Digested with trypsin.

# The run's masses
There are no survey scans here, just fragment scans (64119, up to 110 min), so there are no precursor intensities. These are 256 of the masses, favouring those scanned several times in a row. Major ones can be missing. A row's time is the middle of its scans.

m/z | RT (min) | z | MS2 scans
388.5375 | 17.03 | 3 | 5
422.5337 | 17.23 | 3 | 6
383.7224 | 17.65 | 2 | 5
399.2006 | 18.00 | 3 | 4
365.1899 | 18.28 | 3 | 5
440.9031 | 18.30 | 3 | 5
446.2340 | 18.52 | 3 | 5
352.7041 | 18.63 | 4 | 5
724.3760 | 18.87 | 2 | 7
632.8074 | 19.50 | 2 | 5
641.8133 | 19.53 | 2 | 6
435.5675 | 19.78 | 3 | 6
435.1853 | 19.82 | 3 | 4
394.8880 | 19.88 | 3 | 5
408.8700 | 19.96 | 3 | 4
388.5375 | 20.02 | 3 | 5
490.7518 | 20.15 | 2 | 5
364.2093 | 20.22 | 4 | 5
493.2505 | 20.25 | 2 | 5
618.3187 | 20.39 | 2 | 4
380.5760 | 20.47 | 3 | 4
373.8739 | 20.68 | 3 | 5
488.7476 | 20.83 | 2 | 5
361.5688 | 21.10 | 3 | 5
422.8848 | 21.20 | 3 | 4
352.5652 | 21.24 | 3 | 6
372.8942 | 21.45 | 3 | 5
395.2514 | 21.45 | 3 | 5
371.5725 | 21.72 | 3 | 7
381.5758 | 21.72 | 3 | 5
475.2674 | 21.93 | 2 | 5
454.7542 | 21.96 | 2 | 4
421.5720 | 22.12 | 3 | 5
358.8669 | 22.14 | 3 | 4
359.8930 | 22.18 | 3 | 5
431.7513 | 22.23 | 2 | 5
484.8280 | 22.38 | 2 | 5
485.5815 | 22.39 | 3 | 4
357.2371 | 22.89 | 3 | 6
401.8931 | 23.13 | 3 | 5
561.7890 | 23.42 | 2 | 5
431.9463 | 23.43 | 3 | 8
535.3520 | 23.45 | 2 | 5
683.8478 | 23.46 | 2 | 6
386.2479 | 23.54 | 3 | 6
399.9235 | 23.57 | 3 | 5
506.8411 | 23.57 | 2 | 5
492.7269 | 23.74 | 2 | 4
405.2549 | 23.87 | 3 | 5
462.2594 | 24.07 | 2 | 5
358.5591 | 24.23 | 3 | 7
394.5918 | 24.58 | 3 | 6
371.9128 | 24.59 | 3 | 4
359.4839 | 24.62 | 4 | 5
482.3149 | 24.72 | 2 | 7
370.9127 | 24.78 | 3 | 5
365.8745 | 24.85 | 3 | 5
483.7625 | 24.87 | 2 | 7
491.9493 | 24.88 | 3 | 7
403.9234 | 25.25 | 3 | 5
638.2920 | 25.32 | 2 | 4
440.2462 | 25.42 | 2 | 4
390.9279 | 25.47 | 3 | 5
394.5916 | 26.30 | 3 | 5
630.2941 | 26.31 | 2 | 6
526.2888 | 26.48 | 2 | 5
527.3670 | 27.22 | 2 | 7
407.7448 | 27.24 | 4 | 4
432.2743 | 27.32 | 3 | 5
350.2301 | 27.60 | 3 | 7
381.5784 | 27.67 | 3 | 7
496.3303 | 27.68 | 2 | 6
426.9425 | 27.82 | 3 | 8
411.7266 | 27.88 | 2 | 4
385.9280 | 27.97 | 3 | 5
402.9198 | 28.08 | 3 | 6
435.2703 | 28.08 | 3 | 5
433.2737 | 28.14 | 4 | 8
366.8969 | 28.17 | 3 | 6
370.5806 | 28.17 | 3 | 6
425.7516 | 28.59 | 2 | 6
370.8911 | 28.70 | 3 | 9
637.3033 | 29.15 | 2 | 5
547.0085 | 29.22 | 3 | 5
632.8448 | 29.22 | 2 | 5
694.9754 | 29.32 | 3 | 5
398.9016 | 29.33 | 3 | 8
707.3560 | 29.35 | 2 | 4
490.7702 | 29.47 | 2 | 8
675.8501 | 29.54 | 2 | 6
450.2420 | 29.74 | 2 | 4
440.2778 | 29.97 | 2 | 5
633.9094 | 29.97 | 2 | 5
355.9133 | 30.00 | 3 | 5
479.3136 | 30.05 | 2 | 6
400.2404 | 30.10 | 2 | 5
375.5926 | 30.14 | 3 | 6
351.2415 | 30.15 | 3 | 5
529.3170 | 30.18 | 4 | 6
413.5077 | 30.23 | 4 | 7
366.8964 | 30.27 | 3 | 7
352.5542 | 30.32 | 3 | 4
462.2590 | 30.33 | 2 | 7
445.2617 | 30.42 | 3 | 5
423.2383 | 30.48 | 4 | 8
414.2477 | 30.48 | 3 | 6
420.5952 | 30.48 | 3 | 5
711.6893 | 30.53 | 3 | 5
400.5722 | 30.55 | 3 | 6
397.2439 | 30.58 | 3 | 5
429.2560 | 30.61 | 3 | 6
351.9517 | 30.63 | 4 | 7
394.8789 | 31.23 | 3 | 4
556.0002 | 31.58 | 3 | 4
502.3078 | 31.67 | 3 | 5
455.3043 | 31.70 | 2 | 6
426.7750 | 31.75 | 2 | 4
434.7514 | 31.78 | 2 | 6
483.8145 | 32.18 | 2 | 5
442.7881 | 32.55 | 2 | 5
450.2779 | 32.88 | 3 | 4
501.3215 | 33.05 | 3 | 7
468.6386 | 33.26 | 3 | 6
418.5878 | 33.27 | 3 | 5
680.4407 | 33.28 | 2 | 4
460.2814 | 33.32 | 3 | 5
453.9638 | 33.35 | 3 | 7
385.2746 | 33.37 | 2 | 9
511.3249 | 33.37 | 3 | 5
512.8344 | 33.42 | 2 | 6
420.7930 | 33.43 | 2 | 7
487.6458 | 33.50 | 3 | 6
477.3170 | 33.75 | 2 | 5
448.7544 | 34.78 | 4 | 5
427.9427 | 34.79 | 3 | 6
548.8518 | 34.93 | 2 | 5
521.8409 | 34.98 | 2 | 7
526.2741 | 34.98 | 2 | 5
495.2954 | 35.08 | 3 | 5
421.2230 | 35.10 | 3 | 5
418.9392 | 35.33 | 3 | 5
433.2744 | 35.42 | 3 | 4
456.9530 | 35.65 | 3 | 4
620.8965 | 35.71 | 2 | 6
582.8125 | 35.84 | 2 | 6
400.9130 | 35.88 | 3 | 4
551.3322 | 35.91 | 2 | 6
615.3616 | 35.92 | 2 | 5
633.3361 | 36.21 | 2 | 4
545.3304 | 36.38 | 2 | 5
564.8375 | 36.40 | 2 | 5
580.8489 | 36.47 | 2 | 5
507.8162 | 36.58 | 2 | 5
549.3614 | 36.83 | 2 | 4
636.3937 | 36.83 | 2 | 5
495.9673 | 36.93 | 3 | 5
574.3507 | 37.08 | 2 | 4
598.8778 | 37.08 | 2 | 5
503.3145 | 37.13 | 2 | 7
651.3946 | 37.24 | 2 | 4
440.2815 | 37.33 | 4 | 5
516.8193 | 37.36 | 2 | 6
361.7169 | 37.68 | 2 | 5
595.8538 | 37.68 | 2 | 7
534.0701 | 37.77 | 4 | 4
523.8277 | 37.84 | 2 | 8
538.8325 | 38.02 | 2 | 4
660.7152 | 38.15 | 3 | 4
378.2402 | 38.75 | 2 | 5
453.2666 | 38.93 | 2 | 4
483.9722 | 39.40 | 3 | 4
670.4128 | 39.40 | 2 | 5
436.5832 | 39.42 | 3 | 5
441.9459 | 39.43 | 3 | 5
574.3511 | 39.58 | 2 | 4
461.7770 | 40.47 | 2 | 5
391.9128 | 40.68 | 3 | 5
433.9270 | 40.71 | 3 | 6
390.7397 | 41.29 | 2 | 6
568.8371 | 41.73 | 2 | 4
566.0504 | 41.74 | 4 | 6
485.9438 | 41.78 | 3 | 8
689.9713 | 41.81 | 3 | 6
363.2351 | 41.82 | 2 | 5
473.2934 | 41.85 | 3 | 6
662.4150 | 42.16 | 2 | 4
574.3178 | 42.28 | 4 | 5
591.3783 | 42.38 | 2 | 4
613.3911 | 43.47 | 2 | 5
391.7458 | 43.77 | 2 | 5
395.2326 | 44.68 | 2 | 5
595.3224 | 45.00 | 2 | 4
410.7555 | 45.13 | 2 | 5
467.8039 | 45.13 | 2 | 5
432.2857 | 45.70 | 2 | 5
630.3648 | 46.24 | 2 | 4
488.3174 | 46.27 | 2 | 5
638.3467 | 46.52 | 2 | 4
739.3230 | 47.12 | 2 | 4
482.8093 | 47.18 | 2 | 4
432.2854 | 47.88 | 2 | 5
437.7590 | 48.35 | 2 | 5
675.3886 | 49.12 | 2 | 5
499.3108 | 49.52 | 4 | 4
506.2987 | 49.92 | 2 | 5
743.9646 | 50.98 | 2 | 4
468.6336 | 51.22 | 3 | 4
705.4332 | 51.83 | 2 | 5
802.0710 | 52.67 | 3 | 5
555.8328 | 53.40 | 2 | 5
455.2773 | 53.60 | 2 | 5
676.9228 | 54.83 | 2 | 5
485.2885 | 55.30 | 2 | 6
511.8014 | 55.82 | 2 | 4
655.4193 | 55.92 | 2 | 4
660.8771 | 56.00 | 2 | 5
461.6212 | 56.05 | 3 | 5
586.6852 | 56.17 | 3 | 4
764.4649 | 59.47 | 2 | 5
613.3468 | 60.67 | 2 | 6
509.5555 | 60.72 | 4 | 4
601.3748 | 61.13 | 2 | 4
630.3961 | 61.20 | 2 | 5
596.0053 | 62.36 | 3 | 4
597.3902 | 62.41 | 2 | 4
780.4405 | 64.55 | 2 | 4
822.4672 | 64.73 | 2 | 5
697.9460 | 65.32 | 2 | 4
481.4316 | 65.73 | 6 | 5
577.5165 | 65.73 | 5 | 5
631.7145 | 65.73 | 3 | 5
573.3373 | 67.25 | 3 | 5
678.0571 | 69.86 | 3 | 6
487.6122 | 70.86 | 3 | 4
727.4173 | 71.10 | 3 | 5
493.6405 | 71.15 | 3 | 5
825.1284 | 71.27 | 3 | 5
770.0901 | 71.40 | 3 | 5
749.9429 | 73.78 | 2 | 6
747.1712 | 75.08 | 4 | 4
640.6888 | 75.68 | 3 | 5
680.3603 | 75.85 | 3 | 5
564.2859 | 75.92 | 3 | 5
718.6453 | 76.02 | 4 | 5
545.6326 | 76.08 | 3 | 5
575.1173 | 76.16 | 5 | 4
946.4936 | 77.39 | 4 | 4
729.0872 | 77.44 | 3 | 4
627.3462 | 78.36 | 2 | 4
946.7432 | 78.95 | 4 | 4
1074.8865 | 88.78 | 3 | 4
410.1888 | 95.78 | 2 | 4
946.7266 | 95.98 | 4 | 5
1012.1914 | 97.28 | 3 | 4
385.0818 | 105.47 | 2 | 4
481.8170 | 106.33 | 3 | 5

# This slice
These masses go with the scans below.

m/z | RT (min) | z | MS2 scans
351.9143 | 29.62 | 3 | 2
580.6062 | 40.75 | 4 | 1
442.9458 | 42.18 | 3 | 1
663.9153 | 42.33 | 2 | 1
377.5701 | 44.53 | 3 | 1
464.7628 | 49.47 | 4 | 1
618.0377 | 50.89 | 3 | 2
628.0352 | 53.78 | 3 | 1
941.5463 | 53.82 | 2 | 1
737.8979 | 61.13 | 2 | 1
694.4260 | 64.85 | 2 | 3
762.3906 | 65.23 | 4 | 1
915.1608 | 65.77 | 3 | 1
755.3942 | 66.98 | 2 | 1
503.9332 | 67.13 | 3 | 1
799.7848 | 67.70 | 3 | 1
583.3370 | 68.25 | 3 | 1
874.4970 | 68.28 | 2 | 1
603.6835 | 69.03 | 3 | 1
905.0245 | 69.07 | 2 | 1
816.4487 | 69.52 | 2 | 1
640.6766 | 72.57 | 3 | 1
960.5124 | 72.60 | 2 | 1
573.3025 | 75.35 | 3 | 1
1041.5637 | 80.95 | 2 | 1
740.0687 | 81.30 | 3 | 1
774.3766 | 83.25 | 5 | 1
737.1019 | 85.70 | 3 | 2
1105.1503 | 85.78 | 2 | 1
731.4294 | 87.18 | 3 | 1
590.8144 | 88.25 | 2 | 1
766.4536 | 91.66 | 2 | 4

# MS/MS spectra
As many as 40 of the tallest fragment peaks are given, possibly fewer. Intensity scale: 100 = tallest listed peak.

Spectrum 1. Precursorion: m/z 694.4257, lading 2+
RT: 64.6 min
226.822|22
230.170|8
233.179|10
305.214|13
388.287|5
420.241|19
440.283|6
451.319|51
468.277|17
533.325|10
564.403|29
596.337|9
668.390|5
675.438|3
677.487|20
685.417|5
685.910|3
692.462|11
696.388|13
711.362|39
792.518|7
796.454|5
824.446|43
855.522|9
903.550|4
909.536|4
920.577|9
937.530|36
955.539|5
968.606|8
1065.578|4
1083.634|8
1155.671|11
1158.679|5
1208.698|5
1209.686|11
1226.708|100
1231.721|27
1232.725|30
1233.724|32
Call: unknown

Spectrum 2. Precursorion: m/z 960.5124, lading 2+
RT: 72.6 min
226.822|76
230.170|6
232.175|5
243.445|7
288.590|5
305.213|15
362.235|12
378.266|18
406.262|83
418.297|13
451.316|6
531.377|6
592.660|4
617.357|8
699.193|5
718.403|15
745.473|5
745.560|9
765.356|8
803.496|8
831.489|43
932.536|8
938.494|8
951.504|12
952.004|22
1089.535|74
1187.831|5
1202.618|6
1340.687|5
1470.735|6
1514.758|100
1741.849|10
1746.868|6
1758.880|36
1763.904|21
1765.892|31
Call: (tmtpro)-TPNTLPQVSSLMGDR
Confidence in the match: highly likely, 90%
Could also be: none
Ions assigned: y7 = 765.356, y10 = 1089.535, y11 = 1202.618, y14 = 1514.758, b1 = 406.262, b3 = 617.357, b4 = 718.403, b5 = 831.489, a1 = 378.266, a5 = 803.496, precursor-H2O++ = 951.504, precursor-NH3++ = 952.004, intact tag = 305.213

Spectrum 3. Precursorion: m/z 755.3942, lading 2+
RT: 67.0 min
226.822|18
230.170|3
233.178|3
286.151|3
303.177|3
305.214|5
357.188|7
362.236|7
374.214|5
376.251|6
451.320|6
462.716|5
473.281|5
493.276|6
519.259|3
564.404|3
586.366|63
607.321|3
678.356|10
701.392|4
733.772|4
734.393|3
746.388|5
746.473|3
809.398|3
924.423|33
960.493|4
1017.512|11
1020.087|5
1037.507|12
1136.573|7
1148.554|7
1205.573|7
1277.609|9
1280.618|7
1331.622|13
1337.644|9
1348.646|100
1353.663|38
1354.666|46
Call: (tmtpro)-GMGGAMDLVAGAR
Confidence in the match: almost certain, 99%
Could also be: none
Ions assigned: y3 = 303.177, y4 = 374.214, y5 = 473.281, y6 = 586.366, y7 = 701.392, y10 = 960.493, y11 = 1017.512, y12 = 1148.554, b1 = 362.236, b2 = 493.276, b4 = 607.321, b5 = 678.356, b6 = 809.398, b7 = 924.423, b8 = 1037.507, b9 = 1136.573, y3-NH3 = 286.151, y4-NH3 = 357.188, precursor-H2O++ = 746.388, intact tag = 305.214

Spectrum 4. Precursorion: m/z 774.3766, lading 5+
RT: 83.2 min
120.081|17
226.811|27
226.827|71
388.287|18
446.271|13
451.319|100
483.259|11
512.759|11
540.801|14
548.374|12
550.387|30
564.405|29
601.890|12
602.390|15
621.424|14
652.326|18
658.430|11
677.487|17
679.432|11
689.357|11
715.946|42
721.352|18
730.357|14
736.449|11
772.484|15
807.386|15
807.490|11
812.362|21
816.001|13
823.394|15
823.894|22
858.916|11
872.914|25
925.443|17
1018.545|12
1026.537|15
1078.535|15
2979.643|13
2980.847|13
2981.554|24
Call: (tmtpro)-SEMC(cam)LVMEQMGLVVEAHHHEVATAGQNEVATR
Confidence in the match: about even, 60%
Could also be: none
Ions assigned: y4 = 446.271, y6 = 689.357, b3 = 652.326, b4 = 812.362, b5 = 925.443

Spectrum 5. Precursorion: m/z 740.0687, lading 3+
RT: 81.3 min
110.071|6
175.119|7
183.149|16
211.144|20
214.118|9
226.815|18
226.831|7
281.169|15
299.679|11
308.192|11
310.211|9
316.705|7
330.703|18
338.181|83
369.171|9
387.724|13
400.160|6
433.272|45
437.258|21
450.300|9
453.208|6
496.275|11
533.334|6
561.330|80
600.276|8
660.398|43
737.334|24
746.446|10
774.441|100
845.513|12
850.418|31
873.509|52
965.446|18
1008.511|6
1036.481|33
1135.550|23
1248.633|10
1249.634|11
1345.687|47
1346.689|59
Call: (tmtpro)-QQVNVPLVADIHFDYR
Confidence in the match: almost certain, 99%
Could also be: none
Ions assigned: y1 = 175.119, y2 = 338.181, y3 = 453.208, y4 = 600.276, y5 = 737.334, y5++ = 369.171, y6 = 850.418, y7 = 965.446, y8 = 1036.481, y9 = 1135.550, y10 = 1248.633, y11 = 1345.687, b1 = 433.272, b2 = 561.330, b3 = 660.398, b4 = 774.441, b5 = 873.509, a2 = 533.334, a4 = 746.446, a5 = 845.513, internal PL-CO = 183.149, internal PL = 211.144, internal VN = 214.118, internal VPL = 310.211, internal HFD = 400.160, internal PLVAD = 496.275, Imm-H = 110.071, y10 iso1 = 1249.634, y11 iso1 = 1346.689

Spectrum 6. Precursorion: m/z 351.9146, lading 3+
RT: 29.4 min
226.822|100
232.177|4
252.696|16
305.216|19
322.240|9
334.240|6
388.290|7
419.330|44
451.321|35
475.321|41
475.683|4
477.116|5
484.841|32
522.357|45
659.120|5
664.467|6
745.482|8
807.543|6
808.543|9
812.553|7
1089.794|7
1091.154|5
Call: no reliable match

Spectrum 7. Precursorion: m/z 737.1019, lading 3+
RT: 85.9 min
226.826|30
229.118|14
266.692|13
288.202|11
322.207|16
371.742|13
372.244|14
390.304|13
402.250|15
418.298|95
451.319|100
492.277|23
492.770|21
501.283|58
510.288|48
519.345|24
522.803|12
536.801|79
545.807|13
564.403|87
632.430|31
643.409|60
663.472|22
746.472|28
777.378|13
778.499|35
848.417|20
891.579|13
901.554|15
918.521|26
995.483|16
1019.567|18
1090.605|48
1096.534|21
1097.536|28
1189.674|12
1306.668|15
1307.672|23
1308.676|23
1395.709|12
Call: (tmtpro)-LTLNGDTAVELDVLK(tmtpro)
Confidence in the match: almost certain, 99%
Could also be: none
Ions assigned: y1 = 451.319, y2 = 564.403, y3 = 663.472, y4 = 778.499, y5 = 891.579, b1 = 418.298, b2 = 519.345, b3 = 632.430, b4 = 746.472, b6 = 918.521, b7 = 1019.567, b8 = 1090.605, b9 = 1189.674, a1 = 390.304, internal VE = 229.118

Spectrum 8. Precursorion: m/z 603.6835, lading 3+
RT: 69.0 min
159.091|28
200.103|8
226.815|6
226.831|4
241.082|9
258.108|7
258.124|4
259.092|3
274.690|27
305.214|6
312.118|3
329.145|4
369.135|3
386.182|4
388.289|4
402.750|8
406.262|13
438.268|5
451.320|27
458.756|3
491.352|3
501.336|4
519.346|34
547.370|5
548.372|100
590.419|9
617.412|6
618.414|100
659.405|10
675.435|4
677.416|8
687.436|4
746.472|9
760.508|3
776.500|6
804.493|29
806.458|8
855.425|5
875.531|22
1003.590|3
Call: (tmtpro)-TLVWAQEEPK(tmtpro)
Confidence in the match: almost certain, 99%
Could also be: none
Ions assigned: y1 = 451.320, y2 = 548.372, y2++ = 274.690, y3 = 677.416, y4 = 806.458, b1 = 406.262, b2 = 519.346, b3 = 618.414, b4 = 804.493, b5 = 875.531, b6 = 1003.590, y3-H2O = 659.405, y5-H2O++ = 458.756, b2-H2O = 501.336, a2 = 491.352, a3 = 590.419, a4 = 776.500, internal AQ = 200.103, internal EE-H2O = 241.082, internal QE = 258.108, internal WA = 258.124, internal EE = 259.092, internal AQE = 329.145, internal WAQ = 386.182, Imm-W = 159.091, intact tag = 305.214

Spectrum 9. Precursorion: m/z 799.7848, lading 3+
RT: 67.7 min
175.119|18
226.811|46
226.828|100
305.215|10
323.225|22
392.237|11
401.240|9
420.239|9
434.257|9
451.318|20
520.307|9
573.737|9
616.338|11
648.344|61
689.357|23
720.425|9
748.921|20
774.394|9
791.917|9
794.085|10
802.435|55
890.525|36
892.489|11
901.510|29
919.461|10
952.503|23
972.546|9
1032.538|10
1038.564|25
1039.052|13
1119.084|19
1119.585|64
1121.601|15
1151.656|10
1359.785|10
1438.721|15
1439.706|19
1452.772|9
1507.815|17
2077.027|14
Call: (tmtpro)-VGVGTTAPTSALHVIGTGEVAR
Confidence in the match: highly likely, 90%
Could also be: none
Ions assigned: y1 = 175.119, y7 = 689.357, y8 = 802.435, y9 = 901.510, y10 = 1038.564, y11 = 1151.656, y15 = 1507.815, b7 = 890.525, b12 = 1359.785, b13++ = 748.921, intact tag = 305.215

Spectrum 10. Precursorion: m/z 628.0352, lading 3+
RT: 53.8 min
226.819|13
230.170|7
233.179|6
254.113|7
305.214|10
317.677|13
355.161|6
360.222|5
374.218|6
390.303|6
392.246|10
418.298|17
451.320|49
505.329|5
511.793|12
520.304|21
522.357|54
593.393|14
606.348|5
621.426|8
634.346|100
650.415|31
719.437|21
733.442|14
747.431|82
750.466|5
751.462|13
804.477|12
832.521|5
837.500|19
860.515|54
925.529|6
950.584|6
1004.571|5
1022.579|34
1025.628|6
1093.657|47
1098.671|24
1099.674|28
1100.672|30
Call: (tmtpro)-SQNIIPSSTGAAK(tmtpro)
Confidence in the match: almost certain, 99%
Could also be: none
Ions assigned: y1 = 451.320, y2 = 522.357, y3 = 593.393, y4 = 650.415, y5 = 751.462, y7 = 925.529, y8 = 1022.579, y8++ = 511.793, b1 = 392.246, b2 = 520.304, b3 = 634.346, b4 = 747.431, b5 = 860.515, y2-NH3 = 505.329, y8-H2O = 1004.571, a3 = 606.348, a4 = 719.437, a5 = 832.521, intact tag = 305.214

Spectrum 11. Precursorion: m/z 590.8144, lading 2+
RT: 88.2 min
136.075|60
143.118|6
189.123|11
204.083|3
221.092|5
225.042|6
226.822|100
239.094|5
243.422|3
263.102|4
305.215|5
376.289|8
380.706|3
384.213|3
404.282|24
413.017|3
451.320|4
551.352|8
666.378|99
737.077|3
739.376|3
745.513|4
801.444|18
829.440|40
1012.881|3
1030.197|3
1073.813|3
Call: (tmtpro)-VFDYYGL
Confidence in the match: highly likely, 95%
Could also be: none
Ions assigned: y2 = 189.123, b1 = 404.282, b2 = 551.352, b3 = 666.378, b4 = 829.440, a1 = 376.289, a4 = 801.444, internal YG = 221.092, internal FD = 263.102, Imm-Y = 136.075, intact tag = 305.215

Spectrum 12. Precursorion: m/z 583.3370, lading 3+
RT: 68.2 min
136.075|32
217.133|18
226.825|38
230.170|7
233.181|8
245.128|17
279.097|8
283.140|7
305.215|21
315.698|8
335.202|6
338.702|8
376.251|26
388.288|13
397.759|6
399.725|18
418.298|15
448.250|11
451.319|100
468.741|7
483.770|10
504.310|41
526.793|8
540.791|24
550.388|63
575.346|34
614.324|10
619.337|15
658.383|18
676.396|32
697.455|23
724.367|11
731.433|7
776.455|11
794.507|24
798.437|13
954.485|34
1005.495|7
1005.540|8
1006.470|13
Call: (tmtpro)-AQATYDPFVK(tmtpro)
Confidence in the match: highly likely, 90%
Could also be: none
Ions assigned: y1 = 451.319, y2 = 550.388, y3 = 697.455, y4 = 794.507, y4++ = 397.759, b1 = 376.251, b2 = 504.310, b3 = 575.346, b4 = 676.396, b6 = 954.485, b4-H2O = 658.383, internal PF-CO = 217.133, internal PF = 245.128, internal YD = 279.097, Imm-Y = 136.075, intact tag = 305.215

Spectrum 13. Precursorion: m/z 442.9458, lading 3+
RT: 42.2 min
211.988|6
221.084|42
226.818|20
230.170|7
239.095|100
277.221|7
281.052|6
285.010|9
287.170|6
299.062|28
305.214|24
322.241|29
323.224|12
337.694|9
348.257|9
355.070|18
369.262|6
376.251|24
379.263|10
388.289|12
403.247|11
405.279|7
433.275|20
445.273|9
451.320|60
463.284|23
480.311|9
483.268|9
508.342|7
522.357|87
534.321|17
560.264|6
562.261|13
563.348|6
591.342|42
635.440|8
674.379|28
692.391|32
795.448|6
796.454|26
Call: (tmtpro)-ASQTIAK(tmtpro)
Confidence in the match: almost certain, 99%
Could also be: none
Ions assigned: y1 = 451.320, y2 = 522.357, y3 = 635.440, b1 = 376.251, b2 = 463.284, b3 = 591.342, b4 = 692.391, b2-H2O = 445.273, b4-H2O = 674.379, a1 = 348.257, a3 = 563.348, intact tag = 305.214

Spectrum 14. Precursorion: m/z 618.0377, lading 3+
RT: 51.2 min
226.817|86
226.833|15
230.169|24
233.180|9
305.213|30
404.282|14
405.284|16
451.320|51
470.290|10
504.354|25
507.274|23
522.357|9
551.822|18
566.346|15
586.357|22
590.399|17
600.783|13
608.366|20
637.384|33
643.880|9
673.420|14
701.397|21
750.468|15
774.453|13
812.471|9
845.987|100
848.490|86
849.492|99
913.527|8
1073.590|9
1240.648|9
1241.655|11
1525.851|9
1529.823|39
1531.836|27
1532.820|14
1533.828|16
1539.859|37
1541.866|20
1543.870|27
Call: (tmtpro)-SDK(tmtpro)YLADK(tmtpro)
Confidence in the match: almost certain, 99%
Could also be: none
Ions assigned: y1 = 451.320, y2 = 566.346, y3 = 637.384, y4 = 750.468, y5 = 913.527, y6++ = 673.420, b2 = 507.274, b3++ = 470.290, b4++ = 551.822, b5++ = 608.366, b6++ = 643.880, b7++ = 701.397, intact tag = 305.213

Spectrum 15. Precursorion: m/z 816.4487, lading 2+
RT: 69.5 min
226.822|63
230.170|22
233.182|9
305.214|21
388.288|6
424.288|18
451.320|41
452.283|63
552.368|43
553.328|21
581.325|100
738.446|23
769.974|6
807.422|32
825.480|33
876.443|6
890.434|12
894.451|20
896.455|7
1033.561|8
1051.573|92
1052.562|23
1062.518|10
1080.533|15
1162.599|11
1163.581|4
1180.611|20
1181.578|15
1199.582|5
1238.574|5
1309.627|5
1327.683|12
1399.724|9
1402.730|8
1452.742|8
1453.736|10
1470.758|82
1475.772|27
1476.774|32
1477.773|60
Call: (tmtpro)-FEPESWTK(tmtpro)
Confidence in the match: almost certain, 99%
Could also be: none
Ions assigned: y1 = 451.320, y2 = 552.368, y3 = 738.446, y4 = 825.480, y6 = 1051.573, y7 = 1180.611, b1 = 452.283, b2 = 581.325, b4 = 807.422, b5 = 894.451, b6 = 1080.533, b7 = 1181.578, y6-H2O = 1033.561, y7-H2O = 1162.599, b5-H2O = 876.443, b6-H2O = 1062.518, a1 = 424.288, a2 = 553.328, intact tag = 305.214

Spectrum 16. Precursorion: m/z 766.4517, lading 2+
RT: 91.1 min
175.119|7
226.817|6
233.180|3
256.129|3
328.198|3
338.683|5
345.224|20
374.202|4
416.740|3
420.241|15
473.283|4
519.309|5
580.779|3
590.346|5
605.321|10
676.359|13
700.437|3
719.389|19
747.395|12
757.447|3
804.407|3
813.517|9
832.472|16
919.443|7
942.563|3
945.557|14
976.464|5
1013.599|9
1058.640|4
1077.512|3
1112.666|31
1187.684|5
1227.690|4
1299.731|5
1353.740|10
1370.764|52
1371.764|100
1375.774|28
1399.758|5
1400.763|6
Call: (tmtpro)-DVAEILLEGLR
Confidence in the match: almost certain, 99%
Could also be: none
Ions assigned: y1 = 175.119, y3 = 345.224, y6 = 700.437, y7 = 813.517, y8 = 942.563, y9 = 1013.599, y10 = 1112.666, b1 = 420.241, b2 = 519.309, b3 = 590.346, b4 = 719.389, b5 = 832.472, b6 = 945.557, b7 = 1058.640, b8 = 1187.684, y3-NH3 = 328.198, precursor-H2O++ = 757.447

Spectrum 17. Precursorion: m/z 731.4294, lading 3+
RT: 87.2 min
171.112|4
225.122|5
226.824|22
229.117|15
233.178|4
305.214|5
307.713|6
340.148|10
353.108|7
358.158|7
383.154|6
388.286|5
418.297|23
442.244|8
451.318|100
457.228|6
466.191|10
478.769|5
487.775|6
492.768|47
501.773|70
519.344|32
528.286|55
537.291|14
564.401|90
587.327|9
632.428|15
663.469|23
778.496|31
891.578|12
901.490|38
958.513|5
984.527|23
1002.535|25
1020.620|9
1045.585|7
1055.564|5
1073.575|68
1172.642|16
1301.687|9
Compared with scan 7, the neutral mass is about 17.02 Da lighter. Recurring here: that scan's b1, b2, b3, y1, y2, y3, y4 and y5. Shifted by that mass: scan 7's b6 to 901.490, b7 to 1002.535, b8 to 1073.575, b9 to 1172.642.
Call: (tmtpro)-LTLN(-nh3)GDTAVELDVLK(tmtpro)
Confidence in the match: more likely than not, 70%
Could also be: none
Ions assigned: y1 = 451.318, y2 = 564.401, y3 = 663.469, y4 = 778.496, y5 = 891.578, y6 = 1020.620, b1 = 418.297, b2 = 519.344, b3 = 632.428, b6 = 901.490, b7 = 1002.535, b8 = 1073.575, b9 = 1172.642, b10 = 1301.687, b7-H2O = 984.527, b8-H2O = 1055.564, a8 = 1045.585, internal AV = 171.112, internal VE = 229.117, internal ELD-H2O = 340.148, internal ELD = 358.158, internal LN(-nh3)GD = 383.154, internal VELD = 457.228, intact tag = 305.214

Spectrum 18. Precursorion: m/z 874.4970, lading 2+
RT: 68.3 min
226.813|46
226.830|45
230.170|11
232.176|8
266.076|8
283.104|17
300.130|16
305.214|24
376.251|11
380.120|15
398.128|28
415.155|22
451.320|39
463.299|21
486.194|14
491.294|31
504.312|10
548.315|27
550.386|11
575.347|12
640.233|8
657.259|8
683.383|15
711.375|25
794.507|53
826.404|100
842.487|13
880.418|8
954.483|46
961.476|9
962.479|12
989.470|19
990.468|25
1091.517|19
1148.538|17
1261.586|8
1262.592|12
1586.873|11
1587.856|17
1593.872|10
Same neutral mass as scan 12, at another charge and at about the same time. Recurring here: that scan's b1, b2, b3, b6, y1, y2 and y4.
Call: (tmtpro)-AQATYDPFVK(tmtpro)
Confidence in the match: almost certain, 99%
Could also be: none
Ions assigned: y1 = 451.320, y2 = 550.386, y4 = 794.507, b1 = 376.251, b2 = 504.312, b3 = 575.347, b6 = 954.483, intact tag = 305.214

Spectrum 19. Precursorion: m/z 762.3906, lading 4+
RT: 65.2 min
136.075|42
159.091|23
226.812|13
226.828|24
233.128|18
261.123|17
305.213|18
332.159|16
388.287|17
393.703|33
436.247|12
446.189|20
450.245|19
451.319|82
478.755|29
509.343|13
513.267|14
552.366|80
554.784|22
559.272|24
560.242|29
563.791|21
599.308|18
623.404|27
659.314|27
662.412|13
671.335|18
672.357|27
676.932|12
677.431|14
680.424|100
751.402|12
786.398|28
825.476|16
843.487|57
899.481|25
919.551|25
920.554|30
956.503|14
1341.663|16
Call: NHGHIINIGSTAGSWPYAGGNVYGATK(tmtpro)
Confidence in the match: highly likely, 90%
Could also be: none
Ions assigned: y1 = 451.319, y2 = 552.366, y3 = 623.404, y4 = 680.424, y5 = 843.487, y12++ = 751.402, b4 = 446.189, b5 = 559.272, b6 = 672.357, b7 = 786.398, b7++ = 393.703, b8 = 899.481, b8++ = 450.245, b9 = 956.503, b9++ = 478.755, y4-H2O = 662.412, y5-H2O = 825.476, b10-H2O++ = 513.267, b11-H2O++ = 563.791, b12-H2O++ = 599.308, b14-H2O = 1341.663, b14-H2O++ = 671.335, internal PY-CO = 233.128, internal PY = 261.123, internal PYA = 332.159, internal PYAGGN = 560.242, Imm-Y = 136.075, Imm-W = 159.091, intact tag = 305.213

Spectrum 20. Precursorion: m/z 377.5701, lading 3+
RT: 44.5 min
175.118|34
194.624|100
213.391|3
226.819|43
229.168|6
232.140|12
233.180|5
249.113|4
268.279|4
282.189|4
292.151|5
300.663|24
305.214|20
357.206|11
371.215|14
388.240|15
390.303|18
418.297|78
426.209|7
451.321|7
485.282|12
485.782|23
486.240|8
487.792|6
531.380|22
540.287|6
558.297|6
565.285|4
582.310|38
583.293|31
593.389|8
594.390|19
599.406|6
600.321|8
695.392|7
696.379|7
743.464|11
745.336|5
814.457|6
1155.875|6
Call: (tmtpro)-LLPDGRR
Confidence in the match: highly likely, 85%
Could also be: none
Ions assigned: y1 = 175.118, y3 = 388.240, y3++ = 194.624, y5 = 600.321, y5++ = 300.663, y6++ = 357.206, b1 = 418.297, b2 = 531.380, b4 = 743.464, y3-NH3 = 371.215, y4-NH3 = 486.240, y5-H2O = 582.310, y5-NH3 = 583.293, y5-NH3++ = 292.151, y6-H2O = 695.392, y6-NH3 = 696.379, a1 = 390.303, internal PDGR = 426.209, intact tag = 305.214

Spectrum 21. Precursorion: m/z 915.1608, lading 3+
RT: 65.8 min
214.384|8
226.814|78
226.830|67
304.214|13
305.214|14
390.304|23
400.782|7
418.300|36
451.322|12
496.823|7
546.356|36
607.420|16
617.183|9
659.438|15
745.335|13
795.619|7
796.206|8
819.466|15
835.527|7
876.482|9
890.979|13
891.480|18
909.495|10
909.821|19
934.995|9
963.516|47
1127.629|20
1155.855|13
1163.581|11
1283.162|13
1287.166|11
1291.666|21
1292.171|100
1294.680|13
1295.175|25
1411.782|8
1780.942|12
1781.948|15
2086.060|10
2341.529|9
Call: (tmtpro)-IQLC(cam)GSPTGNANVYEIDRK(tmtpro)
Confidence in the match: almost certain, 99%
Could also be: none
Ions assigned: y1 = 451.322, y2 = 607.420, y2++ = 304.214, y4 = 835.527, y6 = 1127.629, y9 = 1411.782, y13 = 1780.942, y13++ = 890.979, y18++ = 1163.581, b1 = 418.300, b2 = 546.356, b3 = 659.438, b4 = 819.466, b5 = 876.482, b6 = 963.516, a1 = 390.304, precursor-NH3+++ = 909.495, intact tag = 305.214, y13++ iso1 = 891.480, y13 iso1 = 1781.948

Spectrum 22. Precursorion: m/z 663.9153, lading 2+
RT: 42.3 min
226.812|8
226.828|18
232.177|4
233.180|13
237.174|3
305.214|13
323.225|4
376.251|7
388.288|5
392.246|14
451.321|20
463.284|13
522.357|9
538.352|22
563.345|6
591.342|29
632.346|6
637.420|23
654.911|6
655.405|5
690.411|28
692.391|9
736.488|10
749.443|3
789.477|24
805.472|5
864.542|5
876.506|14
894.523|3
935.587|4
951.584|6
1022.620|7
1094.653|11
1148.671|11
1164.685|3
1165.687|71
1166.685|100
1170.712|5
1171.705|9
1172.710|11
The same neutral mass as scan 13, at another charge and at about the same time. Recurring here: that scan's b1, b2, b3, b4, y1 and y2.
Call: (tmtpro)-ASQTIAK(tmtpro)
Confidence in the match: almost certain, 99%
Could also be: none
Ions assigned: y1 = 451.321, y2 = 522.357, y4 = 736.488, y5 = 864.542, y6 = 951.584, b1 = 376.251, b2 = 463.284, b3 = 591.342, b4 = 692.391, b5 = 805.472, b6 = 876.506, a3 = 563.345, precursor-H2O++ = 654.911, precursor-NH3++ = 655.405, intact tag = 305.214

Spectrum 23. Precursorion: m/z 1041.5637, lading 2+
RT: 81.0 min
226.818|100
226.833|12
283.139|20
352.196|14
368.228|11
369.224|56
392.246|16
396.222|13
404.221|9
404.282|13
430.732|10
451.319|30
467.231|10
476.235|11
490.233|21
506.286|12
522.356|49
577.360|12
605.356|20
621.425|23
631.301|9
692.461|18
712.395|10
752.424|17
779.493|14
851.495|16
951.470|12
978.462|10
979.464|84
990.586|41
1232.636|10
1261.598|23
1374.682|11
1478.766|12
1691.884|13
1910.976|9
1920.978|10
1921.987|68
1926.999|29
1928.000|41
Call: (tmtpro)-SGGVFVYNLEITEPPR
Confidence in the match: highly likely, 90%
Could also be: none
Ions assigned: y3 = 369.224, y6 = 712.395, b1 = 392.246, b3 = 506.286, b4 = 605.356, b5 = 752.424, b6 = 851.495, y3-NH3 = 352.196, a4 = 577.360

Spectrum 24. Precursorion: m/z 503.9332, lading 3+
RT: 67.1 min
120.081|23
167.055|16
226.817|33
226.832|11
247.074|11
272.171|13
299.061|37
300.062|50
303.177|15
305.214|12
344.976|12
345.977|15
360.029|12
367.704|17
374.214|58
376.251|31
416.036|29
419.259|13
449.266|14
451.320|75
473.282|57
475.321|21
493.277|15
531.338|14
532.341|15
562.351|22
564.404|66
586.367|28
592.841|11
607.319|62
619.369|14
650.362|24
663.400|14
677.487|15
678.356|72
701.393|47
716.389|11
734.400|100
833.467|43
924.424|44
Same neutral mass as scan 3, in a different charge state and at about the same time. Recurring here: scan 3's b4, b5, b7, y3, y4, y5, y6 and y7.
Call: (tmtpro)-GMGGAMDLVAGAR
Confidence in the match: almost certain, 99%
Could also be: none
Ions assigned: y3 = 303.177, y4 = 374.214, y5 = 473.282, y6 = 586.367, y7 = 701.393, b2 = 493.277, b4 = 607.319, b5 = 678.356, b7 = 924.424, a5 = 650.362, intact tag = 305.214

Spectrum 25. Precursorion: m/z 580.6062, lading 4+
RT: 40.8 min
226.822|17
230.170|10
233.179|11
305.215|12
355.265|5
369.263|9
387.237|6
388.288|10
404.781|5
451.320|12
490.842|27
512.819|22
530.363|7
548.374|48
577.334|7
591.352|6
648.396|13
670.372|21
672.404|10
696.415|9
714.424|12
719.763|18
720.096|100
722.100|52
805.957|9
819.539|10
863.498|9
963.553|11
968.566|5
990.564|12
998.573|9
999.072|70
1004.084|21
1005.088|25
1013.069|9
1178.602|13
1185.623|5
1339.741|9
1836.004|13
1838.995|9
Call: (tmtpro)-K(tmtpro)ATDEADK(tmtpro)PK(tmtpro)
Confidence in the match: almost certain, 99%
Could also be: none
Ions assigned: y1 = 451.320, y2 = 548.374, y3++ = 490.842, y6++ = 648.396, b1++ = 369.263, b2++ = 404.781, b4++ = 512.819, b5++ = 577.334, b7 = 1339.741, b7++ = 670.372, b8+++ = 591.352, y2-H2O = 530.363, intact tag = 305.215

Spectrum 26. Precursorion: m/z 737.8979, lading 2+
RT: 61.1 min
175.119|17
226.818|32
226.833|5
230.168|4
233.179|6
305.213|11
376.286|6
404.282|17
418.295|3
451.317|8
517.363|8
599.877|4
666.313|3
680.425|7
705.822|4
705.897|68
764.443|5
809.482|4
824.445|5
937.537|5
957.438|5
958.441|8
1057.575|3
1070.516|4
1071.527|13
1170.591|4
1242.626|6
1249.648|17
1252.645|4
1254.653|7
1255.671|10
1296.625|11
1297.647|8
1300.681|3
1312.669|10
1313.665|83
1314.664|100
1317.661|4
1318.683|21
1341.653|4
Call: (tmtpro)-VIVYGFDSDR
Confidence in the match: less likely, 30%
Could also be: none
Ions assigned: y1 = 175.119, y8 = 958.441, y9 = 1071.527, b1 = 404.282, b2 = 517.363, b9 = 1300.681, a1 = 376.286, intact tag = 305.213

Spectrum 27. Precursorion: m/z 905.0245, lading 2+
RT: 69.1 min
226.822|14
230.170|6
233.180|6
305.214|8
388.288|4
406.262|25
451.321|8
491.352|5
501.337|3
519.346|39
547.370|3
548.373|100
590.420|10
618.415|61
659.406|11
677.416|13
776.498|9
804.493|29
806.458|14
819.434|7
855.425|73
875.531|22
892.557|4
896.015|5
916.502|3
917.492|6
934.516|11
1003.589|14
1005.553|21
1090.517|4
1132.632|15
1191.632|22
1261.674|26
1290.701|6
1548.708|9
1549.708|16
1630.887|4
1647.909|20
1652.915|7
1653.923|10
The same neutral mass as scan 8, at another charge and at about the same time. Recurring here: that scan's b3, b4, b5, b6, y1, y2, y3 and y4.
Call: (tmtpro)-TLVWAQEEPK(tmtpro)
Confidence in the match: almost certain, 99%
Could also be: none
Ions assigned: y1 = 451.321, y2 = 548.373, y3 = 677.416, y4 = 806.458, y5 = 934.516, y6 = 1005.553, y7 = 1191.632, y8 = 1290.701, b1 = 406.262, b2 = 519.346, b3 = 618.415, b4 = 804.493, b5 = 875.531, b6 = 1003.589, b7 = 1132.632, b8 = 1261.674, y3-H2O = 659.406, y5-H2O = 916.502, y5-NH3 = 917.492, b2-H2O = 501.337, a2 = 491.352, a3 = 590.420, a4 = 776.498, precursor-H2O++ = 896.015, intact tag = 305.214

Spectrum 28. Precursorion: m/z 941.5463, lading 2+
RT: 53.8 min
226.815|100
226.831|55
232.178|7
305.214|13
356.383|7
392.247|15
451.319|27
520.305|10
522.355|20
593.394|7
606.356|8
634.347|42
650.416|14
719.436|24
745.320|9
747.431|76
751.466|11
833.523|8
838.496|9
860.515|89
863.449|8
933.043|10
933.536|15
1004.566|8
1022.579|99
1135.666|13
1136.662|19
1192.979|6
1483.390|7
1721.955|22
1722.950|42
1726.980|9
Same neutral mass as scan 10, in a different charge state and at about the same time. Shared peaks include that scan's b4, b5, y1, y2, y3, y4, y5 and y8.
Call: (tmtpro)-SQNIIPSSTGAAK(tmtpro)
Confidence in the match: almost certain, 99%
Could also be: none
Ions assigned: y1 = 451.319, y2 = 522.355, y3 = 593.394, y4 = 650.416, y5 = 751.466, y6 = 838.496, y8 = 1022.579, y9 = 1135.666, b1 = 392.247, b2 = 520.305, b3 = 634.347, b4 = 747.431, b5 = 860.515, y8-H2O = 1004.566, a3 = 606.356, a4 = 719.436, precursor-NH3++ = 933.043, intact tag = 305.214, y9 iso1 = 1136.662

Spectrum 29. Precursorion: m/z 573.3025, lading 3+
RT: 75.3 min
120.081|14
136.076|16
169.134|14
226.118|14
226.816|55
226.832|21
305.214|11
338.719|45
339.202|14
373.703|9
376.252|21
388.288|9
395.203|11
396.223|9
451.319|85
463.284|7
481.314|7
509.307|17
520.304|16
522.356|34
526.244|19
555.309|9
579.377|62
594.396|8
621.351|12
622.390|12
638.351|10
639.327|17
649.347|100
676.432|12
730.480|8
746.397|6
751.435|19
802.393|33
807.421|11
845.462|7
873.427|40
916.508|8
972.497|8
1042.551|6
Call: (tmtpro)-ASGEPVAYIMGYR
Confidence in the match: almost certain, 99%
Could also be: none
Ions assigned: y3 = 395.203, y4 = 526.244, y5 = 639.327, y6 = 802.393, y7 = 873.427, y8 = 972.497, b1 = 376.252, b2 = 463.284, b3 = 520.304, b4 = 649.347, b5 = 746.397, b6 = 845.462, b7 = 916.508, a4 = 621.351, Imm-Y = 136.076, intact tag = 305.214

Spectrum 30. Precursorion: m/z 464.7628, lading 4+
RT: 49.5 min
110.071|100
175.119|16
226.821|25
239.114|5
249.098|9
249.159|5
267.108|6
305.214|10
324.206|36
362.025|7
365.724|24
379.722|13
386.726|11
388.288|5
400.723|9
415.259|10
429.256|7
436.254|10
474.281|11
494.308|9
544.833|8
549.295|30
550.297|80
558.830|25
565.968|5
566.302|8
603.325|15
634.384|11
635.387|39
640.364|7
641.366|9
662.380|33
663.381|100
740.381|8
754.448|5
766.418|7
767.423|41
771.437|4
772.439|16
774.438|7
Call: (tmtpro)-YSK(tmtpro)EHEWLR
Confidence in the match: almost certain, 99%
Could also be: none
Ions assigned: y1 = 175.119, y3 = 474.281, y4 = 603.325, y5 = 740.381, b3++ = 494.308, b4++ = 558.830, Imm-H = 110.071, intact tag = 305.214

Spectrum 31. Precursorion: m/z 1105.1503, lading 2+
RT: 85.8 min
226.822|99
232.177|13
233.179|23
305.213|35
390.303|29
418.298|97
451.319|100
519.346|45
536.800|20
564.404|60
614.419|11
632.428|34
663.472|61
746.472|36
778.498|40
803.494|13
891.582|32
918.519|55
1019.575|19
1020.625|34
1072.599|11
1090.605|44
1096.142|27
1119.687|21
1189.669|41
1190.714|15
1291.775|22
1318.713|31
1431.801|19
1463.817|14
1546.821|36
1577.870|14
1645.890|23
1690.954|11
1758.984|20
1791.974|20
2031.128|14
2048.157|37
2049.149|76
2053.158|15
Same neutral mass as scan 7, at another charge and at about the same time. The peaks in common include that scan's b7, b8, b9, y1, y2, y3, y4 and y5.
Call: (tmtpro)-LTLNGDTAVELDVLK(tmtpro)
Confidence in the match: almost certain, 99%
Could also be: none
Ions assigned: y1 = 451.319, y2 = 564.404, y3 = 663.472, y4 = 778.498, y5 = 891.582, y6 = 1020.625, y7 = 1119.687, y9 = 1291.775, y11 = 1463.817, y12 = 1577.870, y13 = 1690.954, b1 = 418.298, b2 = 519.346, b3 = 632.428, b4 = 746.472, b5 = 803.494, b6 = 918.519, b7 = 1019.575, b8 = 1090.605, b9 = 1189.669, b10 = 1318.713, b11 = 1431.801, b12 = 1546.821, b13 = 1645.890, b14 = 1758.984, b3-H2O = 614.419, b8-H2O = 1072.599, a1 = 390.303, precursor-H2O++ = 1096.142, intact tag = 305.213

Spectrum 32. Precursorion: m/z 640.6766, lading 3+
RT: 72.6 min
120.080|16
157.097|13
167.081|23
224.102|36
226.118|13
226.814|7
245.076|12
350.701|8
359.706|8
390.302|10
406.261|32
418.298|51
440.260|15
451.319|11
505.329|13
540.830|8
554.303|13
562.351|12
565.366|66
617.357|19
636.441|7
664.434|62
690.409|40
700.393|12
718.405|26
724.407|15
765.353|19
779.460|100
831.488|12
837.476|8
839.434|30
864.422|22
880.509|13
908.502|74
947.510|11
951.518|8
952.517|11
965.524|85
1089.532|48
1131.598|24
Same neutral mass as scan 2, at another charge and at about the same time. The peaks in common include scan 2's b1, b3, b4, b5, y7 and y10.
Call: (tmtpro)-TPNTLPQVSSLMGDR
Confidence in the match: highly likely, 90%
Could also be: none
Ions assigned: y7 = 765.353, y8 = 864.422, y10 = 1089.532, b1 = 406.261, b3 = 617.357, b4 = 718.405, b5 = 831.488, b4-H2O = 700.393, a4 = 690.409

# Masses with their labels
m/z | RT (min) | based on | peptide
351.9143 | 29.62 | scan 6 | unknown
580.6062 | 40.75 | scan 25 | (tmtpro)-K(tmtpro)ATDEADK(tmtpro)PK(tmtpro)
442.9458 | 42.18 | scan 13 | (tmtpro)-ASQTIAK(tmtpro)
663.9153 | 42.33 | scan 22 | (tmtpro)-ASQTIAK(tmtpro)
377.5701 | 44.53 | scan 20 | (tmtpro)-LLPDGRR
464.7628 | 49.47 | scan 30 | (tmtpro)-YSK(tmtpro)EHEWLR
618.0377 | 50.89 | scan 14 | (tmtpro)-SDK(tmtpro)YLADK(tmtpro)
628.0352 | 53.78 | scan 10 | (tmtpro)-SQNIIPSSTGAAK(tmtpro)
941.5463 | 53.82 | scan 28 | (tmtpro)-SQNIIPSSTGAAK(tmtpro)
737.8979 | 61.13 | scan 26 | (tmtpro)-VIVYGFDSDR (only a guess)
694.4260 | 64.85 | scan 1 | unknown
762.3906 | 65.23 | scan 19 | NHGHIINIGSTAGSWPYAGGNVYGATK(tmtpro)
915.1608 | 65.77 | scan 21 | (tmtpro)-IQLC(cam)GSPTGNANVYEIDRK(tmtpro)
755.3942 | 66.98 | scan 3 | (tmtpro)-GMGGAMDLVAGAR
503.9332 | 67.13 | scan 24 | (tmtpro)-GMGGAMDLVAGAR
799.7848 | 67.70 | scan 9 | (tmtpro)-VGVGTTAPTSALHVIGTGEVAR
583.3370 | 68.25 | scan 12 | (tmtpro)-AQATYDPFVK(tmtpro)
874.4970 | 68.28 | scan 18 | (tmtpro)-AQATYDPFVK(tmtpro)
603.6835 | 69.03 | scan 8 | (tmtpro)-TLVWAQEEPK(tmtpro)
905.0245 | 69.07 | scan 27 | (tmtpro)-TLVWAQEEPK(tmtpro)
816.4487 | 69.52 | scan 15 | (tmtpro)-FEPESWTK(tmtpro)
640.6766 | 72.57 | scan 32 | (tmtpro)-TPNTLPQVSSLMGDR
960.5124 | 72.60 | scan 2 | (tmtpro)-TPNTLPQVSSLMGDR
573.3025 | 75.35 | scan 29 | (tmtpro)-ASGEPVAYIMGYR
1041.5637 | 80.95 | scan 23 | (tmtpro)-SGGVFVYNLEITEPPR
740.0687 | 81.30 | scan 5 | (tmtpro)-QQVNVPLVADIHFDYR
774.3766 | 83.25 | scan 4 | (tmtpro)-SEMC(cam)LVMEQMGLVVEAHHHEVATAGQNEVATR (uncertain)
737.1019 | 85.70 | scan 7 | (tmtpro)-LTLNGDTAVELDVLK(tmtpro)
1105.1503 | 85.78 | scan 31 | (tmtpro)-LTLNGDTAVELDVLK(tmtpro)
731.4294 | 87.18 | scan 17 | (tmtpro)-LTLN(-nh3)GDTAVELDVLK(tmtpro) (uncertain)
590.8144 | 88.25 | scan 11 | (tmtpro)-VFDYYGL
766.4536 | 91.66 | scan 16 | (tmtpro)-DVAEILLEGLR